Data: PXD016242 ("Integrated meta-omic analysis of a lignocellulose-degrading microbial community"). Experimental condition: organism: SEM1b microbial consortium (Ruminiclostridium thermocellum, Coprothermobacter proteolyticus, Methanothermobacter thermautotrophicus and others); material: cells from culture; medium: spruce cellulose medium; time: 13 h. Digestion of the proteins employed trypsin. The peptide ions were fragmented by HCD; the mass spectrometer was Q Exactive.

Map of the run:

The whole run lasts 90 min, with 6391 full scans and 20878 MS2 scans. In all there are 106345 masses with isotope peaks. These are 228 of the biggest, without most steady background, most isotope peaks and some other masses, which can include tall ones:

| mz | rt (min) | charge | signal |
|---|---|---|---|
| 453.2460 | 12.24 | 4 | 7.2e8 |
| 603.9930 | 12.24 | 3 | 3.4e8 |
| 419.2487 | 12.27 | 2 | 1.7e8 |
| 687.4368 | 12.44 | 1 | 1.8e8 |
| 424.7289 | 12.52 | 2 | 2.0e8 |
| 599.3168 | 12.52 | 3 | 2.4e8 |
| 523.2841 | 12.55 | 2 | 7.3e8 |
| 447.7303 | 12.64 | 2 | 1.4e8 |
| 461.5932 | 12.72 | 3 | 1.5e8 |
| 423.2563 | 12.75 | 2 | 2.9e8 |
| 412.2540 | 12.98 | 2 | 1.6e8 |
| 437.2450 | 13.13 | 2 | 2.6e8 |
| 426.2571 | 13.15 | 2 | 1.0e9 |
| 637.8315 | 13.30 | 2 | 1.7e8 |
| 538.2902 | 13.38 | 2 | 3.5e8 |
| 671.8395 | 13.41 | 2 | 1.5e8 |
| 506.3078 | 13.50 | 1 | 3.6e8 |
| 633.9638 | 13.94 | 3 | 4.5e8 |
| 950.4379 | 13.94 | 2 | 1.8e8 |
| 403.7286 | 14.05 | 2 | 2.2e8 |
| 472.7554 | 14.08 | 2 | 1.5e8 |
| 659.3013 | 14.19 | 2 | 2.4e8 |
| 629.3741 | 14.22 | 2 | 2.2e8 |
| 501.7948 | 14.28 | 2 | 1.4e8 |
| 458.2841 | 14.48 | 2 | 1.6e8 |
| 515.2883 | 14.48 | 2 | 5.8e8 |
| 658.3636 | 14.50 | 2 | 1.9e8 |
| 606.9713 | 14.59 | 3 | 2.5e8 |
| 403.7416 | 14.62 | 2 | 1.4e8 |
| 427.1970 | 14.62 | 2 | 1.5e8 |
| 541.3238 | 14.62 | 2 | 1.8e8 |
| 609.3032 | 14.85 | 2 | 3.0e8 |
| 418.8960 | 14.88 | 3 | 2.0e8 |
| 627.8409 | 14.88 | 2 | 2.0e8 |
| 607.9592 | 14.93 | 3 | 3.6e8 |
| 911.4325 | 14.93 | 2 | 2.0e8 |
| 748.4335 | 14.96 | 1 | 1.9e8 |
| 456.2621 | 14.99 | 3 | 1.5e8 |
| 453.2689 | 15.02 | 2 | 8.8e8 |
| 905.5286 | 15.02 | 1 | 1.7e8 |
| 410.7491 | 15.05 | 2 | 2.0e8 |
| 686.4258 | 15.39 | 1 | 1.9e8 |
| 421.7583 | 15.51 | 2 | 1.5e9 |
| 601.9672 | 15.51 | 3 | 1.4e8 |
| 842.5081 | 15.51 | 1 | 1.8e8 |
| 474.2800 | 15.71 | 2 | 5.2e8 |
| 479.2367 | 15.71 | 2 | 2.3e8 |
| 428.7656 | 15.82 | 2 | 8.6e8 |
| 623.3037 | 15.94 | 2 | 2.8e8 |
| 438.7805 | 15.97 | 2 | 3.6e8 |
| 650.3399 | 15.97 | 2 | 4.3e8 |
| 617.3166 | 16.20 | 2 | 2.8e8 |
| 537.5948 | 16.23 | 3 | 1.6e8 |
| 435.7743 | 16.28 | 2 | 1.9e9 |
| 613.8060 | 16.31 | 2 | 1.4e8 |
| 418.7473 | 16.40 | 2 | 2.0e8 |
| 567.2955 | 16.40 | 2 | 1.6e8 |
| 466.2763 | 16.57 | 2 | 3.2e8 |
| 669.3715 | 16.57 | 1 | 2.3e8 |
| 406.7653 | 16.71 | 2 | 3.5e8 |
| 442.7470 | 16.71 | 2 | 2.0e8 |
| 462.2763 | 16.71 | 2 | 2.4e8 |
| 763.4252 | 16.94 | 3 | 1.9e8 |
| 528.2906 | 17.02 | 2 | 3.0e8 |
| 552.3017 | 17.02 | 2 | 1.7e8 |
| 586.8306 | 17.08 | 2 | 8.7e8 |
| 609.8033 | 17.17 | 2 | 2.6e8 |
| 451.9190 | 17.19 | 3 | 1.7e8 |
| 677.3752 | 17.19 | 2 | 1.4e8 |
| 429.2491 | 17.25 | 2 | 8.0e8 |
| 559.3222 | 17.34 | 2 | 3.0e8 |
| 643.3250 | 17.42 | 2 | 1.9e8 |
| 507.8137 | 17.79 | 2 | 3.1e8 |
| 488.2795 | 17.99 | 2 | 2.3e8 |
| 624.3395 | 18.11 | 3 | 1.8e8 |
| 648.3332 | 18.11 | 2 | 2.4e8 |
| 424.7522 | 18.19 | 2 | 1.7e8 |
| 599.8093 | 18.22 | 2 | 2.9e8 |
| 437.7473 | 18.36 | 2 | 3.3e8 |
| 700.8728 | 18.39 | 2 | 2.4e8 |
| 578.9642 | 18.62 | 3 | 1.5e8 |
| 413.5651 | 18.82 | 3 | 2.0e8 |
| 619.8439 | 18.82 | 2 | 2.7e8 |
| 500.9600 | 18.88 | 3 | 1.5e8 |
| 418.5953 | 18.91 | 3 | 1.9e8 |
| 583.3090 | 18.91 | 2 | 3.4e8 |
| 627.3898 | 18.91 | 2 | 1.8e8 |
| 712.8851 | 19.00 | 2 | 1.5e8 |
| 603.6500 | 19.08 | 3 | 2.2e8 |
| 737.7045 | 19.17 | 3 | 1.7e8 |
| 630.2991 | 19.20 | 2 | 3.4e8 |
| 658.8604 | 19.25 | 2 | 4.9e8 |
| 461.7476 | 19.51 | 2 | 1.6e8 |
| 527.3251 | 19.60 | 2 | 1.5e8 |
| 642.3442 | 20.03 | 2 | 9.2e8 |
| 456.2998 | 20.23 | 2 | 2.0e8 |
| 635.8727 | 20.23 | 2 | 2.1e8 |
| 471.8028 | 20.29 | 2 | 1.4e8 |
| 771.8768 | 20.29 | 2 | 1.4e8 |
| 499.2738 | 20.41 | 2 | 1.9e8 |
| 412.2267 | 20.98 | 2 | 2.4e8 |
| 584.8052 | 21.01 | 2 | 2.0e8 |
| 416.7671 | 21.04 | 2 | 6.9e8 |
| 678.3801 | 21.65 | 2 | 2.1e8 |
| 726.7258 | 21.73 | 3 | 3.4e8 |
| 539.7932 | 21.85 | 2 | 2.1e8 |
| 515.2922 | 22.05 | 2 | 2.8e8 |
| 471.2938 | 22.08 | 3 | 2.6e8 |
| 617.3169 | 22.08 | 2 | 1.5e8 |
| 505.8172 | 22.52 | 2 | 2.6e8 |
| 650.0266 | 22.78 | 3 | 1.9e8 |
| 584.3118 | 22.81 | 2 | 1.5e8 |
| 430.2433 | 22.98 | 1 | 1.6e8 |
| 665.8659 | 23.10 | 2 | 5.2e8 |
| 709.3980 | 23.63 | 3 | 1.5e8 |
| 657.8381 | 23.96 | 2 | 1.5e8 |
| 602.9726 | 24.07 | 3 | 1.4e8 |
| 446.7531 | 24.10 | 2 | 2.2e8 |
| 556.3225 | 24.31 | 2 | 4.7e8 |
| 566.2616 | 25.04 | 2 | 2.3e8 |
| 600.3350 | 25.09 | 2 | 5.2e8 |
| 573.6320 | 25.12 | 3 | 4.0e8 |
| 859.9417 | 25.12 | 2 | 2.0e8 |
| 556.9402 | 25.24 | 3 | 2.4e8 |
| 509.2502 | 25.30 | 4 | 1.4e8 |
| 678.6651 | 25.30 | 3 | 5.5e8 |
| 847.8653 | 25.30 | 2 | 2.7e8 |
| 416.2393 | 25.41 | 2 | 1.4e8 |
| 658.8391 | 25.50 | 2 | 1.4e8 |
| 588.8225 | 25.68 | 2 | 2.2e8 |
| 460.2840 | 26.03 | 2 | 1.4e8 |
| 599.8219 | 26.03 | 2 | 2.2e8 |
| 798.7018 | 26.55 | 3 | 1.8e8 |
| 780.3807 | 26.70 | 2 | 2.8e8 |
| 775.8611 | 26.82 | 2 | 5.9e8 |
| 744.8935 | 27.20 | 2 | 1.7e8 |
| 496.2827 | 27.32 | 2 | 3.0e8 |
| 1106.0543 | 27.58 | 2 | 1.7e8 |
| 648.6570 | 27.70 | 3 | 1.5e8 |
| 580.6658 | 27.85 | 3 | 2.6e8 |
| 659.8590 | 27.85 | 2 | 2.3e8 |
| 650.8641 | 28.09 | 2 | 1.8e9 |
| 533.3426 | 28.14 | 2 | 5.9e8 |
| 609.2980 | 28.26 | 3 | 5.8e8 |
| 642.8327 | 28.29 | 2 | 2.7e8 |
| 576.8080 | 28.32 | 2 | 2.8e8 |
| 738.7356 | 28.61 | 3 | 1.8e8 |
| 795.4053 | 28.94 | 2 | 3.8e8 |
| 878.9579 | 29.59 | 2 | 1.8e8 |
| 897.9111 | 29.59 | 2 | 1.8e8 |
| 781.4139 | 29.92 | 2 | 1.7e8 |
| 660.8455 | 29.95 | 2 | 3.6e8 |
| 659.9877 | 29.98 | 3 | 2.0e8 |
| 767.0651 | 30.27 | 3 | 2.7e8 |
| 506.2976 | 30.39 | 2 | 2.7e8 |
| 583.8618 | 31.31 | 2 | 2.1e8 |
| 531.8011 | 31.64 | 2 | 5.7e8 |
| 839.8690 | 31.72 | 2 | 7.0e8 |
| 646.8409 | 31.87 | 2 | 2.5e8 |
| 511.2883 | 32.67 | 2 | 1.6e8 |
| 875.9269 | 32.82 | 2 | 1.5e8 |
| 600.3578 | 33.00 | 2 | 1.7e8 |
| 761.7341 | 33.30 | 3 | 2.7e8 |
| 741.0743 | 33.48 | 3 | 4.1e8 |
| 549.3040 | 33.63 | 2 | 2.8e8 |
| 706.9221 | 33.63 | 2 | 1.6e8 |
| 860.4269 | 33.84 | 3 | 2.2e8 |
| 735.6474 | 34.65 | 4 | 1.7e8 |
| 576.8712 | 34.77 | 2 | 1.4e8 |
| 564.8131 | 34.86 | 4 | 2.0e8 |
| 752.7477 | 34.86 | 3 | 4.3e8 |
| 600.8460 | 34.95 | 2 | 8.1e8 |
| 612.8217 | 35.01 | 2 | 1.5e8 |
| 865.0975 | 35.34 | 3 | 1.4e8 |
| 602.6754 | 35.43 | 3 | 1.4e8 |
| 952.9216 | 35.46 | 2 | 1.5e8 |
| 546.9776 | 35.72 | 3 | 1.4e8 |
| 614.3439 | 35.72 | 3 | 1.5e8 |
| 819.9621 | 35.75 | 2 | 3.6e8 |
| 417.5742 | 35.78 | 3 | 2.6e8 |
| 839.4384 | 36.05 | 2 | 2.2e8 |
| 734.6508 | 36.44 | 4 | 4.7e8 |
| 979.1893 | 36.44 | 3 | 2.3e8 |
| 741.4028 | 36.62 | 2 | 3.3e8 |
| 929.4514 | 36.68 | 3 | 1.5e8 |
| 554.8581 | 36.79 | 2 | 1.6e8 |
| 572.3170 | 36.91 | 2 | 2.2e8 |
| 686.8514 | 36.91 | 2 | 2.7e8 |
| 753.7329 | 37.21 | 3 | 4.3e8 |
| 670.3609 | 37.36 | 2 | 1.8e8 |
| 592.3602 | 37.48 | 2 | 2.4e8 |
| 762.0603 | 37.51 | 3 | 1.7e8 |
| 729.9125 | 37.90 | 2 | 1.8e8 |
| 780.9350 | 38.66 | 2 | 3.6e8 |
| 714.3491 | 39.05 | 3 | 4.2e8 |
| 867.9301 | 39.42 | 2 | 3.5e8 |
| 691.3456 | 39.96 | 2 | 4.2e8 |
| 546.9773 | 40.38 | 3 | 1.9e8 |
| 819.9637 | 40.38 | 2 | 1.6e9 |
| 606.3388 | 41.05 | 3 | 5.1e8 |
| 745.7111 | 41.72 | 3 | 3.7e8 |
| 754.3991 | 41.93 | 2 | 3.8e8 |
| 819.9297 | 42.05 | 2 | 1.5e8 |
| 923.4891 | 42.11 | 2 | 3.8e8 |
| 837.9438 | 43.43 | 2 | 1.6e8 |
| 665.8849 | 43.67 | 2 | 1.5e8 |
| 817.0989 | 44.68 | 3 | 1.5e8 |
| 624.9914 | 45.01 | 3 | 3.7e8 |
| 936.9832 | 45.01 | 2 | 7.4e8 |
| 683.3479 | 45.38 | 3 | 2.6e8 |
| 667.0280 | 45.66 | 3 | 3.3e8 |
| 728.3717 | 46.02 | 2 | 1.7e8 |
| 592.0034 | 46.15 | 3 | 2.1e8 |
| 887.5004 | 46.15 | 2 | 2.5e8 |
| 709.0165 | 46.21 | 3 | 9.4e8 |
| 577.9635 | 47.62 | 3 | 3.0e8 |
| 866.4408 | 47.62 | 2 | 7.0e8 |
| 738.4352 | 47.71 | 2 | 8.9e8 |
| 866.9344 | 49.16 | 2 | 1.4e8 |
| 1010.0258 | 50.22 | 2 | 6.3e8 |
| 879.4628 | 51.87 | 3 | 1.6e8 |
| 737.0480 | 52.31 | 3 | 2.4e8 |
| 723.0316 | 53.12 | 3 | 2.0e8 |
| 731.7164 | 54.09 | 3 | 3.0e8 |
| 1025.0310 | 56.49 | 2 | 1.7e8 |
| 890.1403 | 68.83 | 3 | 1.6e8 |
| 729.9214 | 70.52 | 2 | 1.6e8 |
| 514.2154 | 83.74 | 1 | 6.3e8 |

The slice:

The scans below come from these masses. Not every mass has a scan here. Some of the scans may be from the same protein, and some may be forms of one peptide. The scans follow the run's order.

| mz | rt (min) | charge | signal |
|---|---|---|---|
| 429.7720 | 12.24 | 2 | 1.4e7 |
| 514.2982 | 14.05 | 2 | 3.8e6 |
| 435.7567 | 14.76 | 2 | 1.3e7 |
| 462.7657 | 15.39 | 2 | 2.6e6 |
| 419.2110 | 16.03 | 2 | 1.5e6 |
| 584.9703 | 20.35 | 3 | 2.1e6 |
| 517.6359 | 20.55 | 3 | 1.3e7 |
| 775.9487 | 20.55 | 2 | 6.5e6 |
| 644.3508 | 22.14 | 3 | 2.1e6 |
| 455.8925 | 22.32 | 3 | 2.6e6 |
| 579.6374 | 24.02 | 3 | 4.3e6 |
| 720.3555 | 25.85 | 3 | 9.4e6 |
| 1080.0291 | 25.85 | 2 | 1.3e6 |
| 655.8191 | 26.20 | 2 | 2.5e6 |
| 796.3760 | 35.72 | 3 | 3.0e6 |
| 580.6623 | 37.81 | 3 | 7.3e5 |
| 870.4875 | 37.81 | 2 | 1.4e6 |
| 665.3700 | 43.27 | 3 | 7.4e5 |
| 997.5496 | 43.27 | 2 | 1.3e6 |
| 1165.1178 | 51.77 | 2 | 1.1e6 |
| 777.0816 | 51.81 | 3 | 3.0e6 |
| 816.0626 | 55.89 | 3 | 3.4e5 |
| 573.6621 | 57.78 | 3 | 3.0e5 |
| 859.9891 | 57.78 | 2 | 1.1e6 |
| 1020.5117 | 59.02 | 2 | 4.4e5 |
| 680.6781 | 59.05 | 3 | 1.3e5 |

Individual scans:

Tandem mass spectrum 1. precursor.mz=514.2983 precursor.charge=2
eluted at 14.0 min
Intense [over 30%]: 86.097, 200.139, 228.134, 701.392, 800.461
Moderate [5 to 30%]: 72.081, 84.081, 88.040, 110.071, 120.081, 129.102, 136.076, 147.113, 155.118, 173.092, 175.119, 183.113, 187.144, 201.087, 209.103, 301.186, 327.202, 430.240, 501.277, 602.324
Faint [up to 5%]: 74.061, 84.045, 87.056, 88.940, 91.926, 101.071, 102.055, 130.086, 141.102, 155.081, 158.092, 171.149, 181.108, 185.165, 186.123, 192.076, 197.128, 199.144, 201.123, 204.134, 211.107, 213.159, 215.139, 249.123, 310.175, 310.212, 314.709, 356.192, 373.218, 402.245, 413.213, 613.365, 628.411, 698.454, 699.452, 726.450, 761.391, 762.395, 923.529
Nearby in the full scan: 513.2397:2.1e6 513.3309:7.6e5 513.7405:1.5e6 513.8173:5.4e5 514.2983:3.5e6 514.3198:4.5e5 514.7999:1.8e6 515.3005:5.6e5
Leading candidate: NIVVTAGPTR (0.99)
From: Coenzyme A biosynthesis bifunctional protein CoaBC (coaBC, B5Y9P4, Coprothermobacter proteolyticus)
Ion assignments: y1 = 175.12, y3 = 373.22, y4 = 430.24, y5 = 501.28, y6 = 602.32, y7 = 701.39, y8 = 800.46, b2 = 228.13, b3 = 327.20, y1-NH3 = 158.09, y3-NH3 = 356.19, y4-NH3 = 413.21, b2-NH3 = 211.11, b3-NH3 = 310.18, a1 = 87.06, a2 = 200.14, int GP = 155.08, int VV-CO = 171.15, int TA = 173.09, int VT-H2O = 183.11, int IV-CO = 185.17, int VV = 199.14, int VT = 201.12, int IV = 213.16, V immonium = 72.08, T immonium = 74.06, L/I immonium = 86.10

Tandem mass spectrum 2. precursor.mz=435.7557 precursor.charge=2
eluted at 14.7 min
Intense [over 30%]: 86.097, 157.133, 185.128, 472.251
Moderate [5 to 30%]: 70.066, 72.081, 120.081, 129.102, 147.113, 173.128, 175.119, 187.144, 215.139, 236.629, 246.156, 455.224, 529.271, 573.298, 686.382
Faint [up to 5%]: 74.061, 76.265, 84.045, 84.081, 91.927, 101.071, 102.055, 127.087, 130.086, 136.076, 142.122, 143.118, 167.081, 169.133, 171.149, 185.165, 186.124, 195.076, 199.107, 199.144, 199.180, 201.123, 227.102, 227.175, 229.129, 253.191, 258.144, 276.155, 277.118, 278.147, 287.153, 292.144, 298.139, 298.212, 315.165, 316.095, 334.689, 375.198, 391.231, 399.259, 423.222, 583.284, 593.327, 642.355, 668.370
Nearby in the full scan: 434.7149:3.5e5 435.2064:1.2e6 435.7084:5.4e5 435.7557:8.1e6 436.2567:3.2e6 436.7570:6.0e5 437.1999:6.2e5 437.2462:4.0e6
Leading candidate: ALLTPEAR (0.99)
From: Probable D-serine dehydratase (dsdA, B5Y6G7, Coprothermobacter proteolyticus)
Ion assignments: y1 = 175.12, y2 = 246.16, y3 = 375.20, y4 = 472.25, y4++ = 236.63, y5 = 573.30, y5++ = 287.15, y6 = 686.38, b2 = 185.13, b3 = 298.21, b4 = 399.26, y2-NH3 = 229.13, y4-NH3 = 455.22, y5-H2O++ = 278.15, y6-H2O = 668.37, y6-H2O++ = 334.69, y7-H2O++ = 391.23, a2 = 157.13, int LT-CO = 187.14, int TP = 199.11, int LL-CO = 199.18, int LT = 215.14, int PE = 227.10, int LL = 227.18, int PEA = 298.14, P immonium = 70.07, T immonium = 74.06, E-H2O immonium = 84.05, L/I immonium = 86.10, E immonium = 102.06

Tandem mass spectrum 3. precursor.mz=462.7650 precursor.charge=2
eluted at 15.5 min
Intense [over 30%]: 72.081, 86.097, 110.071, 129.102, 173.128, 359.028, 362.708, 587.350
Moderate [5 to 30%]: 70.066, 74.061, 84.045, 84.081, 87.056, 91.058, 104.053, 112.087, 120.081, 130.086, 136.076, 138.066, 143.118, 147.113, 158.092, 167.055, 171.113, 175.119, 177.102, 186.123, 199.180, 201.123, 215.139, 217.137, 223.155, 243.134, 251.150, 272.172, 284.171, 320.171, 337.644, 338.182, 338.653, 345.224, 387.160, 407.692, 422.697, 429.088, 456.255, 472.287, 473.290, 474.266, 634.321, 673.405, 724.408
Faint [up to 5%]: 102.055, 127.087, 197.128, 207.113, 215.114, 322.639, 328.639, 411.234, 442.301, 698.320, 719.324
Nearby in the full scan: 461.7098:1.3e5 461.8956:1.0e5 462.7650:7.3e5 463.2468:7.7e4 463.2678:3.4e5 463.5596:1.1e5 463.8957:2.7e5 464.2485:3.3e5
Leading candidate: SLHIELGR (0.99)
From: Coenzyme A biosynthesis bifunctional protein CoaBC (coaBC, B5Y9P4, Coprothermobacter proteolyticus)
Ion assignments: y1 = 175.12, y3 = 345.22, y4 = 474.27, y5 = 587.35, y6 = 724.41, y6++ = 362.71, b2 = 201.12, b3 = 338.18, y1-NH3 = 158.09, y2-NH3 = 215.11, y4-H2O = 456.26, b3-H2O = 320.17, a2 = 173.13, int LG-CO = 143.12, int LG = 171.11, int IE-CO = 215.14, int LH-CO = 223.16, int IE = 243.13, int LH = 251.15, E-H2O immonium = 84.05, L/I immonium = 86.10, E immonium = 102.06, H immonium = 110.07, R-NH3 immonium = 112.09

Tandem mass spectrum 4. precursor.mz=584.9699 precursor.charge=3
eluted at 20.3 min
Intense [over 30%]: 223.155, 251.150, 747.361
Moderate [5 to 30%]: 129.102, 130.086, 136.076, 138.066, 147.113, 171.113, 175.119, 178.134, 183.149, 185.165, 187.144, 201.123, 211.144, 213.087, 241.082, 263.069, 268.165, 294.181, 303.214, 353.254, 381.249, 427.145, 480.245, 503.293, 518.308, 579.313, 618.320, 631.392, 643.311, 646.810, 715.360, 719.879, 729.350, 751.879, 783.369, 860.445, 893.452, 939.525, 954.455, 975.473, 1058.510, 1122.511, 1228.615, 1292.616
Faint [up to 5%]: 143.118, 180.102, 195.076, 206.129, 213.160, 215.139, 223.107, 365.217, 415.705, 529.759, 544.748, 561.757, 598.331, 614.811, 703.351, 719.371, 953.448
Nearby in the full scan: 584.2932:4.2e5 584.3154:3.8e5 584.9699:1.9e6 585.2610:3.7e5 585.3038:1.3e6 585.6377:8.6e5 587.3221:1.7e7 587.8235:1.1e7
Leading candidate: HIPLGLM(+15.99)DIEDAEKR (0.99)
From: Probable D-serine dehydratase (dsdA, B5Y6G7, Coprothermobacter proteolyticus)
Ion assignments: y1 = 175.12, y2 = 303.21, y4 = 503.29, y5 = 618.32, y6 = 747.36, y7 = 860.45, y8 = 975.47, y9 = 1122.51, y9++ = 561.76, y11 = 1292.62, y11++ = 646.81, y12++ = 703.35, y13++ = 751.88, b2 = 251.15, b5 = 518.31, b6 = 631.39, b8 = 893.45, y6-H2O = 729.35, y9-CH4SO = 1058.51, y9-CH4SO++ = 529.76, y11-CH4SO = 1228.62, y11-CH4SO++ = 614.81, y13-CH4SO++ = 719.88, a2 = 223.16, int LG-CO = 143.12, int LG = 171.11, int IP-CO = 183.15, int IP = 211.14, int M(+15.99)D = 263.07, int PLG = 268.17, int IPLG = 381.25, int PLGLM(+15.99)D = 643.31

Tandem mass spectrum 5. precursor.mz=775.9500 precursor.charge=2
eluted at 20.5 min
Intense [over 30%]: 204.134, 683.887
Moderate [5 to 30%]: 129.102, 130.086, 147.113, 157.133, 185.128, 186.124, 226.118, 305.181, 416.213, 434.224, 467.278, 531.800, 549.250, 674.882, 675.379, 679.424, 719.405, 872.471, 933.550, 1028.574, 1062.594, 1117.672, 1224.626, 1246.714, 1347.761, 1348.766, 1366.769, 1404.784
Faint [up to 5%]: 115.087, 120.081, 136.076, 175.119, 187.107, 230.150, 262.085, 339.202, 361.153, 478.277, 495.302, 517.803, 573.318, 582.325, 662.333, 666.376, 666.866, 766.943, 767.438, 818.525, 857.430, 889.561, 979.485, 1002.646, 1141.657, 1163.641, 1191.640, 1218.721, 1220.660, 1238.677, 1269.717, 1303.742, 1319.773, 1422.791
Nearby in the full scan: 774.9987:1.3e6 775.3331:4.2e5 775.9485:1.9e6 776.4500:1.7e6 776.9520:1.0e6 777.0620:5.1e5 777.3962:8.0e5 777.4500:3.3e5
Leading candidate: LAPQIRPLLDETGK (0.99)
From: Probable D-serine dehydratase (dsdA, B5Y6G7, Coprothermobacter proteolyticus)
Ion assignments: y1 = 147.11, y2 = 204.13, y3 = 305.18, y4 = 434.22, y5 = 549.25, y6 = 662.33, y8 = 872.47, y9 = 1028.57, y10 = 1141.66, y11 = 1269.72, y12 = 1366.77, y12++ = 683.89, y13++ = 719.41, b2 = 185.13, b6 = 679.42, b8 = 889.56, b9 = 1002.65, b10 = 1117.67, b11 = 1246.71, b12 = 1347.76, b13 = 1404.78, y1-H2O = 129.10, y1-NH3 = 130.09, y2-H2O = 186.12, y2-NH3 = 187.11, y4-H2O = 416.21, y12-H2O = 1348.77, y12-H2O++ = 674.88, y12-NH3++ = 675.38, a2 = 157.13, a11 = 1218.72, a12 = 1319.77, precursor-H2O++ = 766.94, precursor-NH3++ = 767.44, int PQ = 226.12, int PQI = 339.20, int PQIR = 495.30

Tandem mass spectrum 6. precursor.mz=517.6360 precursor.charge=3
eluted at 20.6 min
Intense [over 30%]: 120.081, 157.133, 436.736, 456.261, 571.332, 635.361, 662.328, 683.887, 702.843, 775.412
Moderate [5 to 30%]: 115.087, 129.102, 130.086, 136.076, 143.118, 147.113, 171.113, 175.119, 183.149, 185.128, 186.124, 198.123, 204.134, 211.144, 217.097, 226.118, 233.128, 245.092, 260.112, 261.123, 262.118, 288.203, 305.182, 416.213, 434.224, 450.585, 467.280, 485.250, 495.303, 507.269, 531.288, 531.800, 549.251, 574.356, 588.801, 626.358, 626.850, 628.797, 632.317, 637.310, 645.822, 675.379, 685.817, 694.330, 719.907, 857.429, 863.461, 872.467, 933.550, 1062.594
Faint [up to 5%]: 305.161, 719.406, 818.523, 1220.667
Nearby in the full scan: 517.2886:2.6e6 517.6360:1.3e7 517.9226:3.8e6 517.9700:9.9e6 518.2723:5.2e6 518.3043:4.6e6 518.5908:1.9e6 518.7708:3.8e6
The same neutral mass as scan 5, in a different charge state and at about the same time. Recurring here: that scan's y2, y3, y4, y5, y6, y8, y12++ and y13++.
Leading candidate: LAPQIRPLLDETGK (0.99)
From: Probable D-serine dehydratase (dsdA, B5Y6G7, Coprothermobacter proteolyticus)
Ion assignments: y1 = 147.11, y2 = 204.13, y3 = 305.18, y4 = 434.22, y5 = 549.25, y6 = 662.33, y7 = 775.41, y8 = 872.47, y8++ = 436.74, y10++ = 571.33, y11++ = 635.36, y12++ = 683.89, y12+++ = 456.26, y13++ = 719.41, b2 = 185.13, y1-H2O = 129.10, y1-NH3 = 130.09, y2-H2O = 186.12, y4-H2O = 416.21, y11-H2O++ = 626.36, y11-NH3++ = 626.85, y12-NH3++ = 675.38, a2 = 157.13, int PQIR = 495.30, y13++ isotope = 719.91

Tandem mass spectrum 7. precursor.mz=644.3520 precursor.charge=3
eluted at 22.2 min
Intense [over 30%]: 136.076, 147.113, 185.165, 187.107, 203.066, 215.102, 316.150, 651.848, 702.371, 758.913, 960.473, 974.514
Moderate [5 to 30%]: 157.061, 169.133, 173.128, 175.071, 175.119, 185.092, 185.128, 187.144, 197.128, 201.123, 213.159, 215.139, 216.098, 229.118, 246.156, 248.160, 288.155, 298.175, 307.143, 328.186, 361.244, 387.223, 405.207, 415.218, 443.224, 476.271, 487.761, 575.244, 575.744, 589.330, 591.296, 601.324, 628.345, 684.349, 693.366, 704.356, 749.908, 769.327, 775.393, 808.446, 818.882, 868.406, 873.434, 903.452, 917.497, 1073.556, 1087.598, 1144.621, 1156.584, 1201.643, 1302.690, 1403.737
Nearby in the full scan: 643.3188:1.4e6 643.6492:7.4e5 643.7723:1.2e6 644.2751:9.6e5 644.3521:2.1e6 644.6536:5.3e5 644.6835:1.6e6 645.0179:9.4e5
Leading candidate: SDIVITTGGLGPTKDDLTK (0.99)
From: Putative competence-damage inducible protein (cinA, L7VS69, Thermoclostridium stercorarium)
Ion assignments: y1 = 147.11, y2 = 248.16, y3 = 361.24, y4 = 476.27, y5 = 591.30, y8 = 917.50, y9 = 974.51, y9++ = 487.76, y10 = 1087.60, y11 = 1144.62, y12 = 1201.64, y12++ = 601.32, y13 = 1302.69, y13++ = 651.85, y14 = 1403.74, y14++ = 702.37, y15++ = 758.91, y16++ = 808.45, b2 = 203.07, b3 = 316.15, b4 = 415.22, y14-H2O++ = 693.37, y15-H2O++ = 749.91, a2 = 175.07, a3 = 288.16, a4 = 387.22, int IV-CO = 185.17, int IT-CO = 187.14, int IT-H2O = 197.13, int DI-CO = 201.12, int IV = 213.16, int IT = 215.14, int TGG = 216.10, int DI = 229.12, int DIV = 328.19

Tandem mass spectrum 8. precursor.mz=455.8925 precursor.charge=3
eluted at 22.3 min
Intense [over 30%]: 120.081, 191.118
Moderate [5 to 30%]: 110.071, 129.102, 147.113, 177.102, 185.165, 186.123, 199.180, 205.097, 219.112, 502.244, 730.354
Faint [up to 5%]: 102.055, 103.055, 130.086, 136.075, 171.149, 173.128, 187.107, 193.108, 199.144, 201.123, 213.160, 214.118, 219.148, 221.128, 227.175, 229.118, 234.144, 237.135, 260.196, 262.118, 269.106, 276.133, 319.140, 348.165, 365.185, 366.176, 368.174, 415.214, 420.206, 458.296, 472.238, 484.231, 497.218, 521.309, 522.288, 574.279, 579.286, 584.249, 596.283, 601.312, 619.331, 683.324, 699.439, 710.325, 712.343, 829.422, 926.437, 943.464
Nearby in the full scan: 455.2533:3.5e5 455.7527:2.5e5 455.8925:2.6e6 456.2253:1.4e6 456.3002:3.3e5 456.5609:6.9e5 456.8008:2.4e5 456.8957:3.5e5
Leading candidate: AFGFNVEVHMSK (0.99)
From: Probable D-serine dehydratase (dsdA, B5Y6G7, Coprothermobacter proteolyticus)
Ion assignments: y1 = 147.11, y2 = 234.14, y3 = 365.19, y4 = 502.24, y5 = 601.31, y6 = 730.35, y7 = 829.42, y7++ = 415.21, y8 = 943.46, y8++ = 472.24, y10++ = 574.28, b2 = 219.11, b3 = 276.13, y1-H2O = 129.10, y1-NH3 = 130.09, y4-H2O = 484.23, y6-H2O = 712.34, y8-NH3 = 926.44, a2 = 191.12, int FG-CO = 177.10, int NV-CO = 186.12, int VE-CO = 201.12, int FG = 205.10, int NV = 214.12, int VE = 229.12, int VH = 237.14, int FN = 262.12, int HM = 269.11, int GFN = 319.14, int EVH-H2O = 348.17, int EVH = 366.18, int VHM = 368.17, int EVHM = 497.22, E immonium = 102.06, H immonium = 110.07, F immonium = 120.08

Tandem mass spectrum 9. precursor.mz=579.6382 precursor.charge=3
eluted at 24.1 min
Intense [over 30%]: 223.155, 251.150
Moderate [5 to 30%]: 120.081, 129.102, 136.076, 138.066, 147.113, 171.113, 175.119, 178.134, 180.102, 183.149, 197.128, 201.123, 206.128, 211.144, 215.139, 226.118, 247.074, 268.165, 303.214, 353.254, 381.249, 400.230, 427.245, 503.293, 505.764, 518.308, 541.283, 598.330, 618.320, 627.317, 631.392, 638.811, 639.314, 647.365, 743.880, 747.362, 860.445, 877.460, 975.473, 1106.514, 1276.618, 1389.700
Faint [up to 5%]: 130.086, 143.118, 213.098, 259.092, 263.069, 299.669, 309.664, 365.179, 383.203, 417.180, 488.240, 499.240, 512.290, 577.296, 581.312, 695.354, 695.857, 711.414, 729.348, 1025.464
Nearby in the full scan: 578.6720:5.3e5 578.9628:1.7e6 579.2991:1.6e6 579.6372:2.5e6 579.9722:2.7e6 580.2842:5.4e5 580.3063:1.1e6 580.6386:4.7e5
Against scan 4, this peptide measures about 16.00 Da lighter. The peaks in common include that scan's b6, y1, y2, y4, y5, y6, y7 and y8. Moved by the same mass, divided by the ion's charge: that scan's b8 to 877.46, y9 to 1106.51, y11 to 1276.62, y11++ to 638.81, y12++ to 695.35.
Leading candidate: HIPLGLMDIEDAEKR (0.99)
From: Probable D-serine dehydratase (dsdA, B5Y6G7, Coprothermobacter proteolyticus)
Ion assignments: y1 = 175.12, y2 = 303.21, y4 = 503.29, y5 = 618.32, y5++ = 309.66, y6 = 747.36, y7 = 860.45, y8 = 975.47, y8++ = 488.24, y9 = 1106.51, y11 = 1276.62, y11++ = 638.81, y12 = 1389.70, y12++ = 695.35, y13++ = 743.88, b2 = 251.15, b5 = 518.31, b6 = 631.39, b8 = 877.46, y6-H2O = 729.35, y6-H2O++ = 365.18, a2 = 223.16, int LG-CO = 143.12, int LG = 171.11, int IP-CO = 183.15, int IP = 211.14, int MD = 247.07, int PLG = 268.17, int IPLG = 381.25, int GLMD = 417.18, int PLGLM = 512.29, int PLGLMD = 627.32, y11++ isotope = 639.31, y12++ isotope = 695.86

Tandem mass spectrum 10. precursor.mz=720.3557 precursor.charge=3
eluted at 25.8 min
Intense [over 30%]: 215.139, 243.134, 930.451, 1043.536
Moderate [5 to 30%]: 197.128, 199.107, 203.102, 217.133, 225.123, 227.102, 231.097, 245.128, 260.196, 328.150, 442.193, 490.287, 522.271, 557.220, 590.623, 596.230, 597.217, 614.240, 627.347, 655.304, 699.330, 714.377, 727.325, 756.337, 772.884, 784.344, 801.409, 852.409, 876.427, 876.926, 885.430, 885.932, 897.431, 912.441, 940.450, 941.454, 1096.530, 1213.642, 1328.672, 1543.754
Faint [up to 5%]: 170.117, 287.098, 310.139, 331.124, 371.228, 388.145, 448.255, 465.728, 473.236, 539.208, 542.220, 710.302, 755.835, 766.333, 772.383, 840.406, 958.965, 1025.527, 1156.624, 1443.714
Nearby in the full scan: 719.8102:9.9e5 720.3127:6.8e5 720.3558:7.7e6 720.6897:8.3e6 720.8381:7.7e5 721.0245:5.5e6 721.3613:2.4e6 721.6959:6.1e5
Leading candidate: ELFPETNDGIIESSHTELK (0.99)
From: Probable D-serine dehydratase (dsdA, B5Y6G7, Coprothermobacter proteolyticus)
Ion assignments: y2 = 260.20, y4 = 490.29, y5 = 627.35, y6 = 714.38, y7 = 801.41, y8 = 930.45, y8++ = 465.73, y9 = 1043.54, y9++ = 522.27, y10 = 1156.62, y11 = 1213.64, y12 = 1328.67, y14 = 1543.75, y14++ = 772.38, y16++ = 885.43, y16+++ = 590.62, y17++ = 958.97, b2 = 243.13, y3-H2O = 371.23, y8-H2O = 912.44, y9-H2O = 1025.53, y16-H2O++ = 876.43, b2-H2O = 225.12, b6-H2O = 699.33, a2 = 215.14, int PE-CO = 199.11, int ET-CO = 203.10, int FP-CO = 217.13, int PE = 227.10, int ET = 231.10, int FP = 245.13, int NDG = 287.10, int PET-H2O = 310.14, int PET = 328.15, int TND = 331.12, int TNDG = 388.15, int PETN = 442.19, int PETND = 557.22, int PETNDG = 614.24, y14++ isotope = 772.88, y16-H2O++ isotope = 876.93, y16++ isotope = 885.93

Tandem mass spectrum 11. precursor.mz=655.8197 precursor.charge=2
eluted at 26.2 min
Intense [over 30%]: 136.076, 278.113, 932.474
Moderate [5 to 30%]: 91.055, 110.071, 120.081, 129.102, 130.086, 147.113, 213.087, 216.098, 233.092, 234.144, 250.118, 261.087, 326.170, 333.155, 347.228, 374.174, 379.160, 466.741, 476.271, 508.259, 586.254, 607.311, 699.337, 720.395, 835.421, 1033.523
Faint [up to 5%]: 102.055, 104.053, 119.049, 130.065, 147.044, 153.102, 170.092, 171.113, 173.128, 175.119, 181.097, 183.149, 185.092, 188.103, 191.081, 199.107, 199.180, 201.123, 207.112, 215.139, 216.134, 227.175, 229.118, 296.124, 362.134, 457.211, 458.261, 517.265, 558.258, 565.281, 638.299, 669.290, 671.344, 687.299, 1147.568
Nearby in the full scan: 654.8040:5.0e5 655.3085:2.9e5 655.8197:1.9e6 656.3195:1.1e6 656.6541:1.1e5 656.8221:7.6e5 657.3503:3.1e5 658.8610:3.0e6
Leading candidate: YNTPDLMELSK (0.99)
From: Thiamine pyrophosphate TPP-binding domain-containing protein (Cthe_2393, A3DI16, Acetivibrio thermocellus)
Ion assignments: y1 = 147.11, y2 = 234.14, y3 = 347.23, y4 = 476.27, y5 = 607.31, y6 = 720.40, y7 = 835.42, y8 = 932.47, y8++ = 466.74, y9 = 1033.52, y9++ = 517.27, y10 = 1147.57, b2 = 278.11, b3 = 379.16, y1-H2O = 129.10, y1-NH3 = 130.09, y2-H2O = 216.13, y4-H2O = 458.26, y9-H2O++ = 508.26, y10-H2O++ = 565.28, b2-NH3 = 261.09, b3-NH3 = 362.13, b6-NH3 = 687.30, a2 = 250.12, int TP-CO = 171.11, int LS-CO = 173.13, int TP-H2O = 181.10, int PD-CO = 185.09, int NT-CO = 188.10, int TP = 199.11, int LS = 201.12, int PD = 213.09, int NT = 216.10, int DL = 229.12, int PDL = 326.17, int LME = 374.17, int PDLM = 457.21, int PDLME = 586.25, int PDLMEL = 699.34, E immonium = 102.06, M immonium = 104.05, Y immonium = 136.08

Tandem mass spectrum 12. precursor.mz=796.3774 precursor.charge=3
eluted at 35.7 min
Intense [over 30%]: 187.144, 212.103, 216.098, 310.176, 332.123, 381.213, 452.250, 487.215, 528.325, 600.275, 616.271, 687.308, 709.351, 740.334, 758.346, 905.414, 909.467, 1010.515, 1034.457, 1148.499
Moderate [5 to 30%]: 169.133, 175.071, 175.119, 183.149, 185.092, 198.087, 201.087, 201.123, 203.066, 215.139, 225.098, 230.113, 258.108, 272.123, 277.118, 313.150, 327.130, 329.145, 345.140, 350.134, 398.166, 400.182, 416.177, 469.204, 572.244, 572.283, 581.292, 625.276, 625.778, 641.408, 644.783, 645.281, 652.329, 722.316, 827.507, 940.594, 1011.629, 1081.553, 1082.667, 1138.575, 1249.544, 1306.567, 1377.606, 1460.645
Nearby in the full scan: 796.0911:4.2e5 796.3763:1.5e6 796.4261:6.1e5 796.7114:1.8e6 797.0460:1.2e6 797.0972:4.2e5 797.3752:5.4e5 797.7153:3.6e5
Leading candidate: DSFIHSAFENTGATISGAEAAYK (0.99)
From: Thiamine pyrophosphate TPP-binding domain-containing protein (Cthe_2393, A3DI16, Acetivibrio thermocellus)
Ion assignments: y2 = 310.18, y3 = 381.21, y4 = 452.25, y5 = 581.29, y6 = 652.33, y7 = 709.35, y9 = 909.47, y10 = 1010.52, y11 = 1081.55, y12 = 1138.58, b2 = 203.07, b3 = 350.13, b5 = 600.28, b6 = 687.31, b7 = 758.35, b8 = 905.41, b9 = 1034.46, b10 = 1148.50, b11 = 1249.54, b11++ = 625.28, b12 = 1306.57, b13 = 1377.61, b3-H2O = 332.12, b7-H2O = 740.33, b11-H2O++ = 616.27, b12-H2O++ = 644.78, b14-H2O = 1460.65, a2 = 175.07, a5 = 572.28, int TI-CO = 187.14, int NT-H2O = 198.09, int AE = 201.09, int IS = 201.12, int TGA-H2O = 212.10, int TI = 215.14, int NT = 216.10, int HS = 225.10, int TGA = 230.11, int GAE = 258.11, int AEA = 272.12, int FE = 277.12, int ENT-H2O = 327.13, int GAEA = 329.15, int ENT = 345.14, b11++ isotope = 625.78, b12-H2O++ isotope = 645.28

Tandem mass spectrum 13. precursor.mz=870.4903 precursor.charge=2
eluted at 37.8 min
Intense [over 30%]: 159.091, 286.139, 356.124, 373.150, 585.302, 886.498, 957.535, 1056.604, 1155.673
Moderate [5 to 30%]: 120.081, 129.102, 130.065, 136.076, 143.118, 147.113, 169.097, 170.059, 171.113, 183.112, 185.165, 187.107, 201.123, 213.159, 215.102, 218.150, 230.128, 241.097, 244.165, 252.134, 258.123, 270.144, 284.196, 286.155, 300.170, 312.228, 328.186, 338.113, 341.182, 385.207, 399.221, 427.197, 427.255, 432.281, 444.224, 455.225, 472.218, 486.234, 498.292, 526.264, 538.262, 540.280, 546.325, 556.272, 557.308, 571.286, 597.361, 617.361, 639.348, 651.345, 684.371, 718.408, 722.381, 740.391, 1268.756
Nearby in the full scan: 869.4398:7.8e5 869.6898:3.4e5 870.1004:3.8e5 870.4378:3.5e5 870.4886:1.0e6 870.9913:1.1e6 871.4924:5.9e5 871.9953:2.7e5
Leading candidate: WADVLVVAPATANTLAK (0.99)
From: Coenzyme A biosynthesis bifunctional protein CoaBC (coaBC, B5Y9P4, Coprothermobacter proteolyticus)
Ion assignments: y1 = 147.11, y2 = 218.15, y4 = 432.28, y5 = 546.33, y6 = 617.36, y7 = 718.41, y9 = 886.50, y10 = 957.54, y11 = 1056.60, y12 = 1155.67, y13 = 1268.76, b2 = 258.12, b3 = 373.15, b4 = 472.22, b5 = 585.30, b6 = 684.37, y1-H2O = 129.10, y2-NH3 = 201.12, a2 = 230.13, a4 = 444.22, a5 = 557.31, int VA-CO = 143.12, int AP = 169.10, int VA = 171.11, int VL-CO = 185.17, int DV-CO = 187.11, int VL = 213.16, int DV = 215.10, int PAT-H2O = 252.13, int PAT = 270.14, int ADV = 286.14, int VLV = 312.23, int DVL = 328.19, int APAT = 341.18, int ADVL = 399.22, int DVLV = 427.26, int PATAN = 455.23, int PATANT = 556.27, W immonium = 159.09

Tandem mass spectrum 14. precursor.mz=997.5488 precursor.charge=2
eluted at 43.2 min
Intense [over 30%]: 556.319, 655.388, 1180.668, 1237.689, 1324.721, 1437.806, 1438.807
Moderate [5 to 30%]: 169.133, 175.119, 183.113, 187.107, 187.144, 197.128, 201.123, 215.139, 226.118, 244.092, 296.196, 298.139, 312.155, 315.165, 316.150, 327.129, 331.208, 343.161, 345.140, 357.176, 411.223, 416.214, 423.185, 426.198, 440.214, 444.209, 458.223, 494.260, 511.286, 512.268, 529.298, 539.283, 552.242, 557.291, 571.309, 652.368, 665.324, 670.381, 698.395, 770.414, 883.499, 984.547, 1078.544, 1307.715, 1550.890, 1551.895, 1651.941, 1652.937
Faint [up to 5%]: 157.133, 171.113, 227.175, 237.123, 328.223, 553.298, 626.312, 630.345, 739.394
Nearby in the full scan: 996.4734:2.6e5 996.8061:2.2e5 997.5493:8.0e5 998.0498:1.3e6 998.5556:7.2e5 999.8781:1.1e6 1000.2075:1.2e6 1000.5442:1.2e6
Leading candidate: GADVTLLSGPVTLDVPQGVR (0.99)
From: Coenzyme A biosynthesis bifunctional protein CoaBC (coaBC, B5Y9P4, Coprothermobacter proteolyticus)
Ion assignments: y1 = 175.12, y3 = 331.21, y5 = 556.32, y6 = 655.39, y7 = 770.41, y8 = 883.50, y9 = 984.55, y11 = 1180.67, y12 = 1237.69, y13 = 1324.72, y14 = 1437.81, y15 = 1550.89, y16 = 1651.94, b3 = 244.09, b4 = 343.16, b5 = 444.21, b6 = 557.29, b7 = 670.38, b5-H2O = 426.20, b6-H2O = 539.28, b7-H2O = 652.37, b8-H2O = 739.39, a4 = 315.17, a5 = 416.21, a6 = 529.30, int PV-CO = 169.13, int VT-H2O = 183.11, int TL-CO = 187.14, int PV = 197.13, int VT = 201.12, int TL = 215.14, int PQ = 226.12, int LL = 227.18, int DVT-H2O = 298.14, int DVP = 312.16, int DVT = 316.15, int TLL = 328.22, int DVPQ = 440.21, y14 isotope = 1438.81, y15 isotope = 1551.90, y16 isotope = 1652.94

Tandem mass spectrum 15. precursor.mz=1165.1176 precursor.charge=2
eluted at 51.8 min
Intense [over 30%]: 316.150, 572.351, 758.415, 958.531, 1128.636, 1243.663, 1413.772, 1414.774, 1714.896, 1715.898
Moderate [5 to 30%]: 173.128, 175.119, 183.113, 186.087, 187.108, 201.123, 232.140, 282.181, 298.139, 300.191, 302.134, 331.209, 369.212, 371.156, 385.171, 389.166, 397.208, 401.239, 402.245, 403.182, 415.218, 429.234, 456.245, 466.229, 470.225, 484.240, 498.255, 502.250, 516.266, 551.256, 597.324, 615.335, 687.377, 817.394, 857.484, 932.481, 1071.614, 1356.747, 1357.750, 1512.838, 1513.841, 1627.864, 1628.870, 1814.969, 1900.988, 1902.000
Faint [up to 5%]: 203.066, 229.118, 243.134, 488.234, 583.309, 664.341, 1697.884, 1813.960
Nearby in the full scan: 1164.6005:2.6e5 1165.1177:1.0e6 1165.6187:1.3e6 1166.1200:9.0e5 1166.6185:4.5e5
Leading candidate: LSDISVSDVGLDGITVADGLAVGR (0.99)
From: Probable D-serine dehydratase (dsdA, B5Y6G7, Coprothermobacter proteolyticus)
Ion assignments: y1 = 175.12, y2 = 232.14, y3 = 331.21, y4 = 402.25, y6 = 572.35, y7 = 687.38, y8 = 758.42, y9 = 857.48, y10 = 958.53, y11 = 1071.61, y12 = 1128.64, y13 = 1243.66, y14 = 1356.75, y15 = 1413.77, y16 = 1512.84, y17 = 1627.86, y18 = 1714.90, y19 = 1813.96, y20 = 1900.99, b2 = 201.12, b3 = 316.15, b4 = 429.23, b5 = 516.27, b6 = 615.34, b8 = 817.39, y18-NH3 = 1697.88, b2-H2O = 183.11, b3-H2O = 298.14, b5-H2O = 498.26, b6-H2O = 597.32, a2 = 173.13, a4 = 401.24, int SV = 187.11, int SD = 203.07, int DI = 229.12, int ISV-H2O = 282.18, int ISV = 300.19, int VSD = 302.13, int SVSD = 389.17, int SDIS = 403.18, int DISV = 415.22, y14 isotope = 1357.75, y15 isotope = 1414.77, y16 isotope = 1513.84, y17 isotope = 1628.87, y18 isotope = 1715.90, y20 isotope = 1902.00

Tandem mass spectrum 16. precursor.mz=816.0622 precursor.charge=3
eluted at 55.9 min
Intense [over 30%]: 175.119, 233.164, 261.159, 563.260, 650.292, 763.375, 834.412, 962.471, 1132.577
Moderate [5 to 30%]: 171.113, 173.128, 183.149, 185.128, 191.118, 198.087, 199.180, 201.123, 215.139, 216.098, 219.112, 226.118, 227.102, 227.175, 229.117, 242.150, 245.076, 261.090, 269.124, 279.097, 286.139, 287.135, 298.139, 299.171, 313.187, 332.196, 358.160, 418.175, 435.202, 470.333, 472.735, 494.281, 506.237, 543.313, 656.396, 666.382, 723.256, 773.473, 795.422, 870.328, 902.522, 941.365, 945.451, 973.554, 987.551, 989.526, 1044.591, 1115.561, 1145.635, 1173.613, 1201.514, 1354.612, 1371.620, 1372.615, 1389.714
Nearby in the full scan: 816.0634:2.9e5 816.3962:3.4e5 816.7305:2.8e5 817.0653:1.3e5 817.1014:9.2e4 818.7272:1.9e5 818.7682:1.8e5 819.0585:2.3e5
Leading candidate: FIAFGGDGGTYDIGLQALSGAMER (0.99)
From: Thiamine pyrophosphate TPP-binding domain-containing protein (Cthe_2393, A3DI16, Acetivibrio thermocellus)
Ion assignments: y1 = 175.12, y3 = 435.20, y4 = 506.24, y5 = 563.26, y6 = 650.29, y7 = 763.38, y8 = 834.41, y9 = 962.47, y11 = 1132.58, b2 = 261.16, b3 = 332.20, b12 = 1201.51, b14 = 1371.62, y2-NH3 = 287.14, y3-NH3 = 418.18, y9-NH3 = 945.45, y9-H2O++ = 472.74, a2 = 233.16, int IG = 171.11, int LS-CO = 173.13, int IA = 185.13, int AF-CO = 191.12, int GGT-H2O = 198.09, int LS = 201.12, int GGT = 216.10, int AF = 219.11, int DI = 229.12, int LQ = 242.15, int ME = 261.09, int YD = 279.10, int DIG = 286.14, int GLQ = 299.17, int LQA = 313.19, b14 isotope = 1372.62

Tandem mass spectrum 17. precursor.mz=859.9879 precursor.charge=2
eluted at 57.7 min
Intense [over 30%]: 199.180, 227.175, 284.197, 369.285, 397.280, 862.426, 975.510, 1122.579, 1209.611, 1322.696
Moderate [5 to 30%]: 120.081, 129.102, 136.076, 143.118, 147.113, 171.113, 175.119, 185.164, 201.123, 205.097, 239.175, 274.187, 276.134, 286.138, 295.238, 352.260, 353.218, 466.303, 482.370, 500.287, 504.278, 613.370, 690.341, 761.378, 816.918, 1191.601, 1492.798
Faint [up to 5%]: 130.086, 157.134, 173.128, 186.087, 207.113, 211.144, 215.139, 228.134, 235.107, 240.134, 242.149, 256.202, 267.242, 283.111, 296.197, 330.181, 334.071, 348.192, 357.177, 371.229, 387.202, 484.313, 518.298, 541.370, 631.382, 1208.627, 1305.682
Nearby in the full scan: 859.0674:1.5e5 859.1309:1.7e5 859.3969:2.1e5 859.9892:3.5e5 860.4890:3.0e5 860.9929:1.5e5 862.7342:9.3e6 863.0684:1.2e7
Leading candidate: LLGLISFLTAGETEVR (0.99)
From: Ribosome-binding ATPase YchF (engD, L7VN22, Thermoclostridium stercorarium)
Ion assignments: y1 = 175.12, y2 = 274.19, y4 = 504.28, y6 = 690.34, y7 = 761.38, y8 = 862.43, y9 = 975.51, y10 = 1122.58, y11 = 1209.61, y12 = 1322.70, y14 = 1492.80, b2 = 227.18, b3 = 284.20, b4 = 397.28, y11-H2O = 1191.60, a2 = 199.18, a3 = 256.20, a4 = 369.29, int LG-CO = 143.12, int LG = 171.11, int IS-CO = 173.13, int IS = 201.12, int SF-CO = 207.11, int LT = 215.14, int SF = 235.11, int ISF-H2O = 330.18, int ISF = 348.19, int GLIS = 371.23, F immonium = 120.08

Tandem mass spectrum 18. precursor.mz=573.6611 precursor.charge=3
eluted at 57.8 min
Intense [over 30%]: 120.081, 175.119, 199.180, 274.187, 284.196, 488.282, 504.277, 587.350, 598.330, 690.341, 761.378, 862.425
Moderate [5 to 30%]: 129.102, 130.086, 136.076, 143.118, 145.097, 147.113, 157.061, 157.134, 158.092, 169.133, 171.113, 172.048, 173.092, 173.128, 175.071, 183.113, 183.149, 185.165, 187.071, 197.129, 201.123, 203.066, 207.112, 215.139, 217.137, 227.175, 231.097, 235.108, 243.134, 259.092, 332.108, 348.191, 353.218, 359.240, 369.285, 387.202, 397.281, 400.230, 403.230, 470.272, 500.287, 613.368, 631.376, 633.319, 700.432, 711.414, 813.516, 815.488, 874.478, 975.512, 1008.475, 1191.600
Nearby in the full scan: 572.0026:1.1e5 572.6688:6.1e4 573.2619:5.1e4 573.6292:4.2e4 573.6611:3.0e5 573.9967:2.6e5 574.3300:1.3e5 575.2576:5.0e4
The same neutral mass as scan 17, at another charge and at about the same time. Shared peaks include scan 17's b4, y1, y2, y4, y6, y7, y8 and y9.
Leading candidate: LLGLISFLTAGETEVR (0.99)
From: Ribosome-binding ATPase YchF (engD, L7VN22, Thermoclostridium stercorarium)
Ion assignments: y1 = 175.12, y2 = 274.19, y3 = 403.23, y4 = 504.28, y5 = 633.32, y6 = 690.34, y7 = 761.38, y8 = 862.43, y9 = 975.51, b2 = 227.18, b3 = 284.20, b4 = 397.28, y1-NH3 = 158.09, y11-H2O = 1191.60, a2 = 199.18, a4 = 369.29, int LG-CO = 143.12, int TA-CO = 145.10, int LG = 171.11, int TA = 173.09, int IS-CO = 173.13, int IS-H2O = 183.11, int GE = 187.07, int LT-H2O = 197.13, int IS = 201.12, int SF-CO = 207.11, int LT = 215.14, int ET = 231.10, int SF = 235.11, int ISF = 348.19, F immonium = 120.08

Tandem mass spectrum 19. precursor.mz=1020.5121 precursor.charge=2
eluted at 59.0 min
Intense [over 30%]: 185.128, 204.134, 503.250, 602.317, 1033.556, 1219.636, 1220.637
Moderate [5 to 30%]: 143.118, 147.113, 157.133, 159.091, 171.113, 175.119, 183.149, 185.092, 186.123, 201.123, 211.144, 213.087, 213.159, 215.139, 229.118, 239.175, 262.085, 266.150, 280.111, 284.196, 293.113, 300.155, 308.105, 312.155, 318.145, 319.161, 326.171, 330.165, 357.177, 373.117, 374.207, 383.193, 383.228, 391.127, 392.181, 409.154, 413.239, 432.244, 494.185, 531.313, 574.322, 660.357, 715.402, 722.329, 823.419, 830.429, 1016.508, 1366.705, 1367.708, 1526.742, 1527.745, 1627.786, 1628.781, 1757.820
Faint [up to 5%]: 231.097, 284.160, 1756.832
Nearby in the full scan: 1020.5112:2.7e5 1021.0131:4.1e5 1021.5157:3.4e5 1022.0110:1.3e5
Leading candidate: LAVETC(+57.02)FWPLYEVIDGK (0.99)
From: Thiamine pyrophosphate TPP-binding domain-containing protein (Cthe_2393, A3DI16, Acetivibrio thermocellus)
Ion assignments: y1 = 147.11, y2 = 204.13, y3 = 319.16, y4 = 432.24, y5 = 531.31, y6 = 660.36, y7 = 823.42, y9 = 1033.56, y10 = 1219.64, y11 = 1366.71, y12 = 1526.74, y13 = 1627.79, y14 = 1756.83, b2 = 185.13, b3 = 284.20, b4 = 413.24, y2-H2O = 186.12, a2 = 157.13, int AV-CO = 143.12, int AV = 171.11, int PL-CO = 183.15, int VE-CO = 201.12, int PL = 211.14, int ET-H2O = 213.09, int VI = 213.16, int VE = 229.12, int ET = 231.10, int TC(+57.02) = 262.09, int C(+57.02)F-CO = 280.11, int YE = 293.11, int AVE = 300.16, int C(+57.02)F = 308.11, int VET-H2O = 312.16, int VET = 330.17, int ETC(+57.02)-H2O = 373.12, int PLY = 374.21, int ETC(+57.02) = 391.13, int YEV = 392.18, int TC(+57.02)F = 409.15, int C(+57.02)FW = 494.19, int PLYE = 503.25, int PLYEV = 602.32, int PLYEVI = 715.40, W immonium = 159.09, y10 isotope = 1220.64, y11 isotope = 1367.71, y12 isotope = 1527.75, y13 isotope = 1628.78

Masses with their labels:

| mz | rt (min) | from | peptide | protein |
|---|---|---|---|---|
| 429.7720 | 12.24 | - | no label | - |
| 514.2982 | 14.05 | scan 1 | NIVVTAGPTR | coaBC |
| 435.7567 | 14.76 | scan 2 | ALLTPEAR | dsdA |
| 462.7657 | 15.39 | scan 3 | SLHIELGR | coaBC |
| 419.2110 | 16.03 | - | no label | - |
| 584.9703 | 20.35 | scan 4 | HIPLGLM(+15.99)DIEDAEKR | dsdA |
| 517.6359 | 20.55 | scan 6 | LAPQIRPLLDETGK | dsdA |
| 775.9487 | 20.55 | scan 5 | LAPQIRPLLDETGK | dsdA |
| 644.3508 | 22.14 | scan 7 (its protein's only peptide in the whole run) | SDIVITTGGLGPTKDDLTK | cinA (rests on one peptide) |
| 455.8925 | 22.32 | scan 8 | AFGFNVEVHMSK | dsdA |
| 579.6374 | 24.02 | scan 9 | HIPLGLMDIEDAEKR | dsdA |
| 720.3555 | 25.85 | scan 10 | ELFPETNDGIIESSHTELK | dsdA |
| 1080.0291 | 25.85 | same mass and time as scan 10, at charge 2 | ELFPETNDGIIESSHTELK | dsdA |
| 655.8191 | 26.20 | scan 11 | YNTPDLMELSK | Thiamine pyrophosphate TPP-binding domain-containing protein (A3DI16) |
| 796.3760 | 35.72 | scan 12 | DSFIHSAFENTGATISGAEAAYK | Thiamine pyrophosphate TPP-binding domain-containing protein (A3DI16) |
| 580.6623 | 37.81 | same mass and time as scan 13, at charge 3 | WADVLVVAPATANTLAK | coaBC |
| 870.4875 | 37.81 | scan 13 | WADVLVVAPATANTLAK | coaBC |
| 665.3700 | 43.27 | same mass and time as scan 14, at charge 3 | GADVTLLSGPVTLDVPQGVR | coaBC |
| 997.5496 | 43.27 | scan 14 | GADVTLLSGPVTLDVPQGVR | coaBC |
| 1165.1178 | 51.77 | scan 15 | LSDISVSDVGLDGITVADGLAVGR | dsdA |
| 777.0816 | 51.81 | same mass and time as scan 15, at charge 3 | LSDISVSDVGLDGITVADGLAVGR | dsdA |
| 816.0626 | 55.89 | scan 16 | FIAFGGDGGTYDIGLQALSGAMER | Thiamine pyrophosphate TPP-binding domain-containing protein (A3DI16) |
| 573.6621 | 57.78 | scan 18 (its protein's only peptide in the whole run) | LLGLISFLTAGETEVR | engD (rests on one peptide) |
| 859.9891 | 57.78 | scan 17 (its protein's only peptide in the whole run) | LLGLISFLTAGETEVR | engD (rests on one peptide) |
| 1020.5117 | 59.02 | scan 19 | LAVETC(+57.02)FWPLYEVIDGK | Thiamine pyrophosphate TPP-binding domain-containing protein (A3DI16) |
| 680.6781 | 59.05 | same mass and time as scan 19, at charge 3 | LAVETC(+57.02)FWPLYEVIDGK | Thiamine pyrophosphate TPP-binding domain-containing protein (A3DI16) |

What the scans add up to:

- Scans 1, 3, 13 and 14: 4 peptides of Coenzyme A biosynthesis bifunctional protein CoaBC (coaBC, B5Y9P4, Coprothermobacter proteolyticus). These scans cover residues 78-102, 194-203 and 232-251 of its 407 residues.
- Scans 2, 4, 5, 6, 8, 9, 10 and 15: 6 peptides of Probable D-serine dehydratase (dsdA, B5Y6G7, Coprothermobacter proteolyticus). These scans cover residues 33-47, 57-75, 137-144, 170-181, 244-257 and 308-331 of its 412 residues.
- Scans 11, 12, 16 and 19: 4 peptides of Thiamine pyrophosphate TPP-binding domain-containing protein (Cthe_2393, A3DI16, Acetivibrio thermocellus). These scans cover residues 67-89, 103-126 and 228-255 of its 311 residues.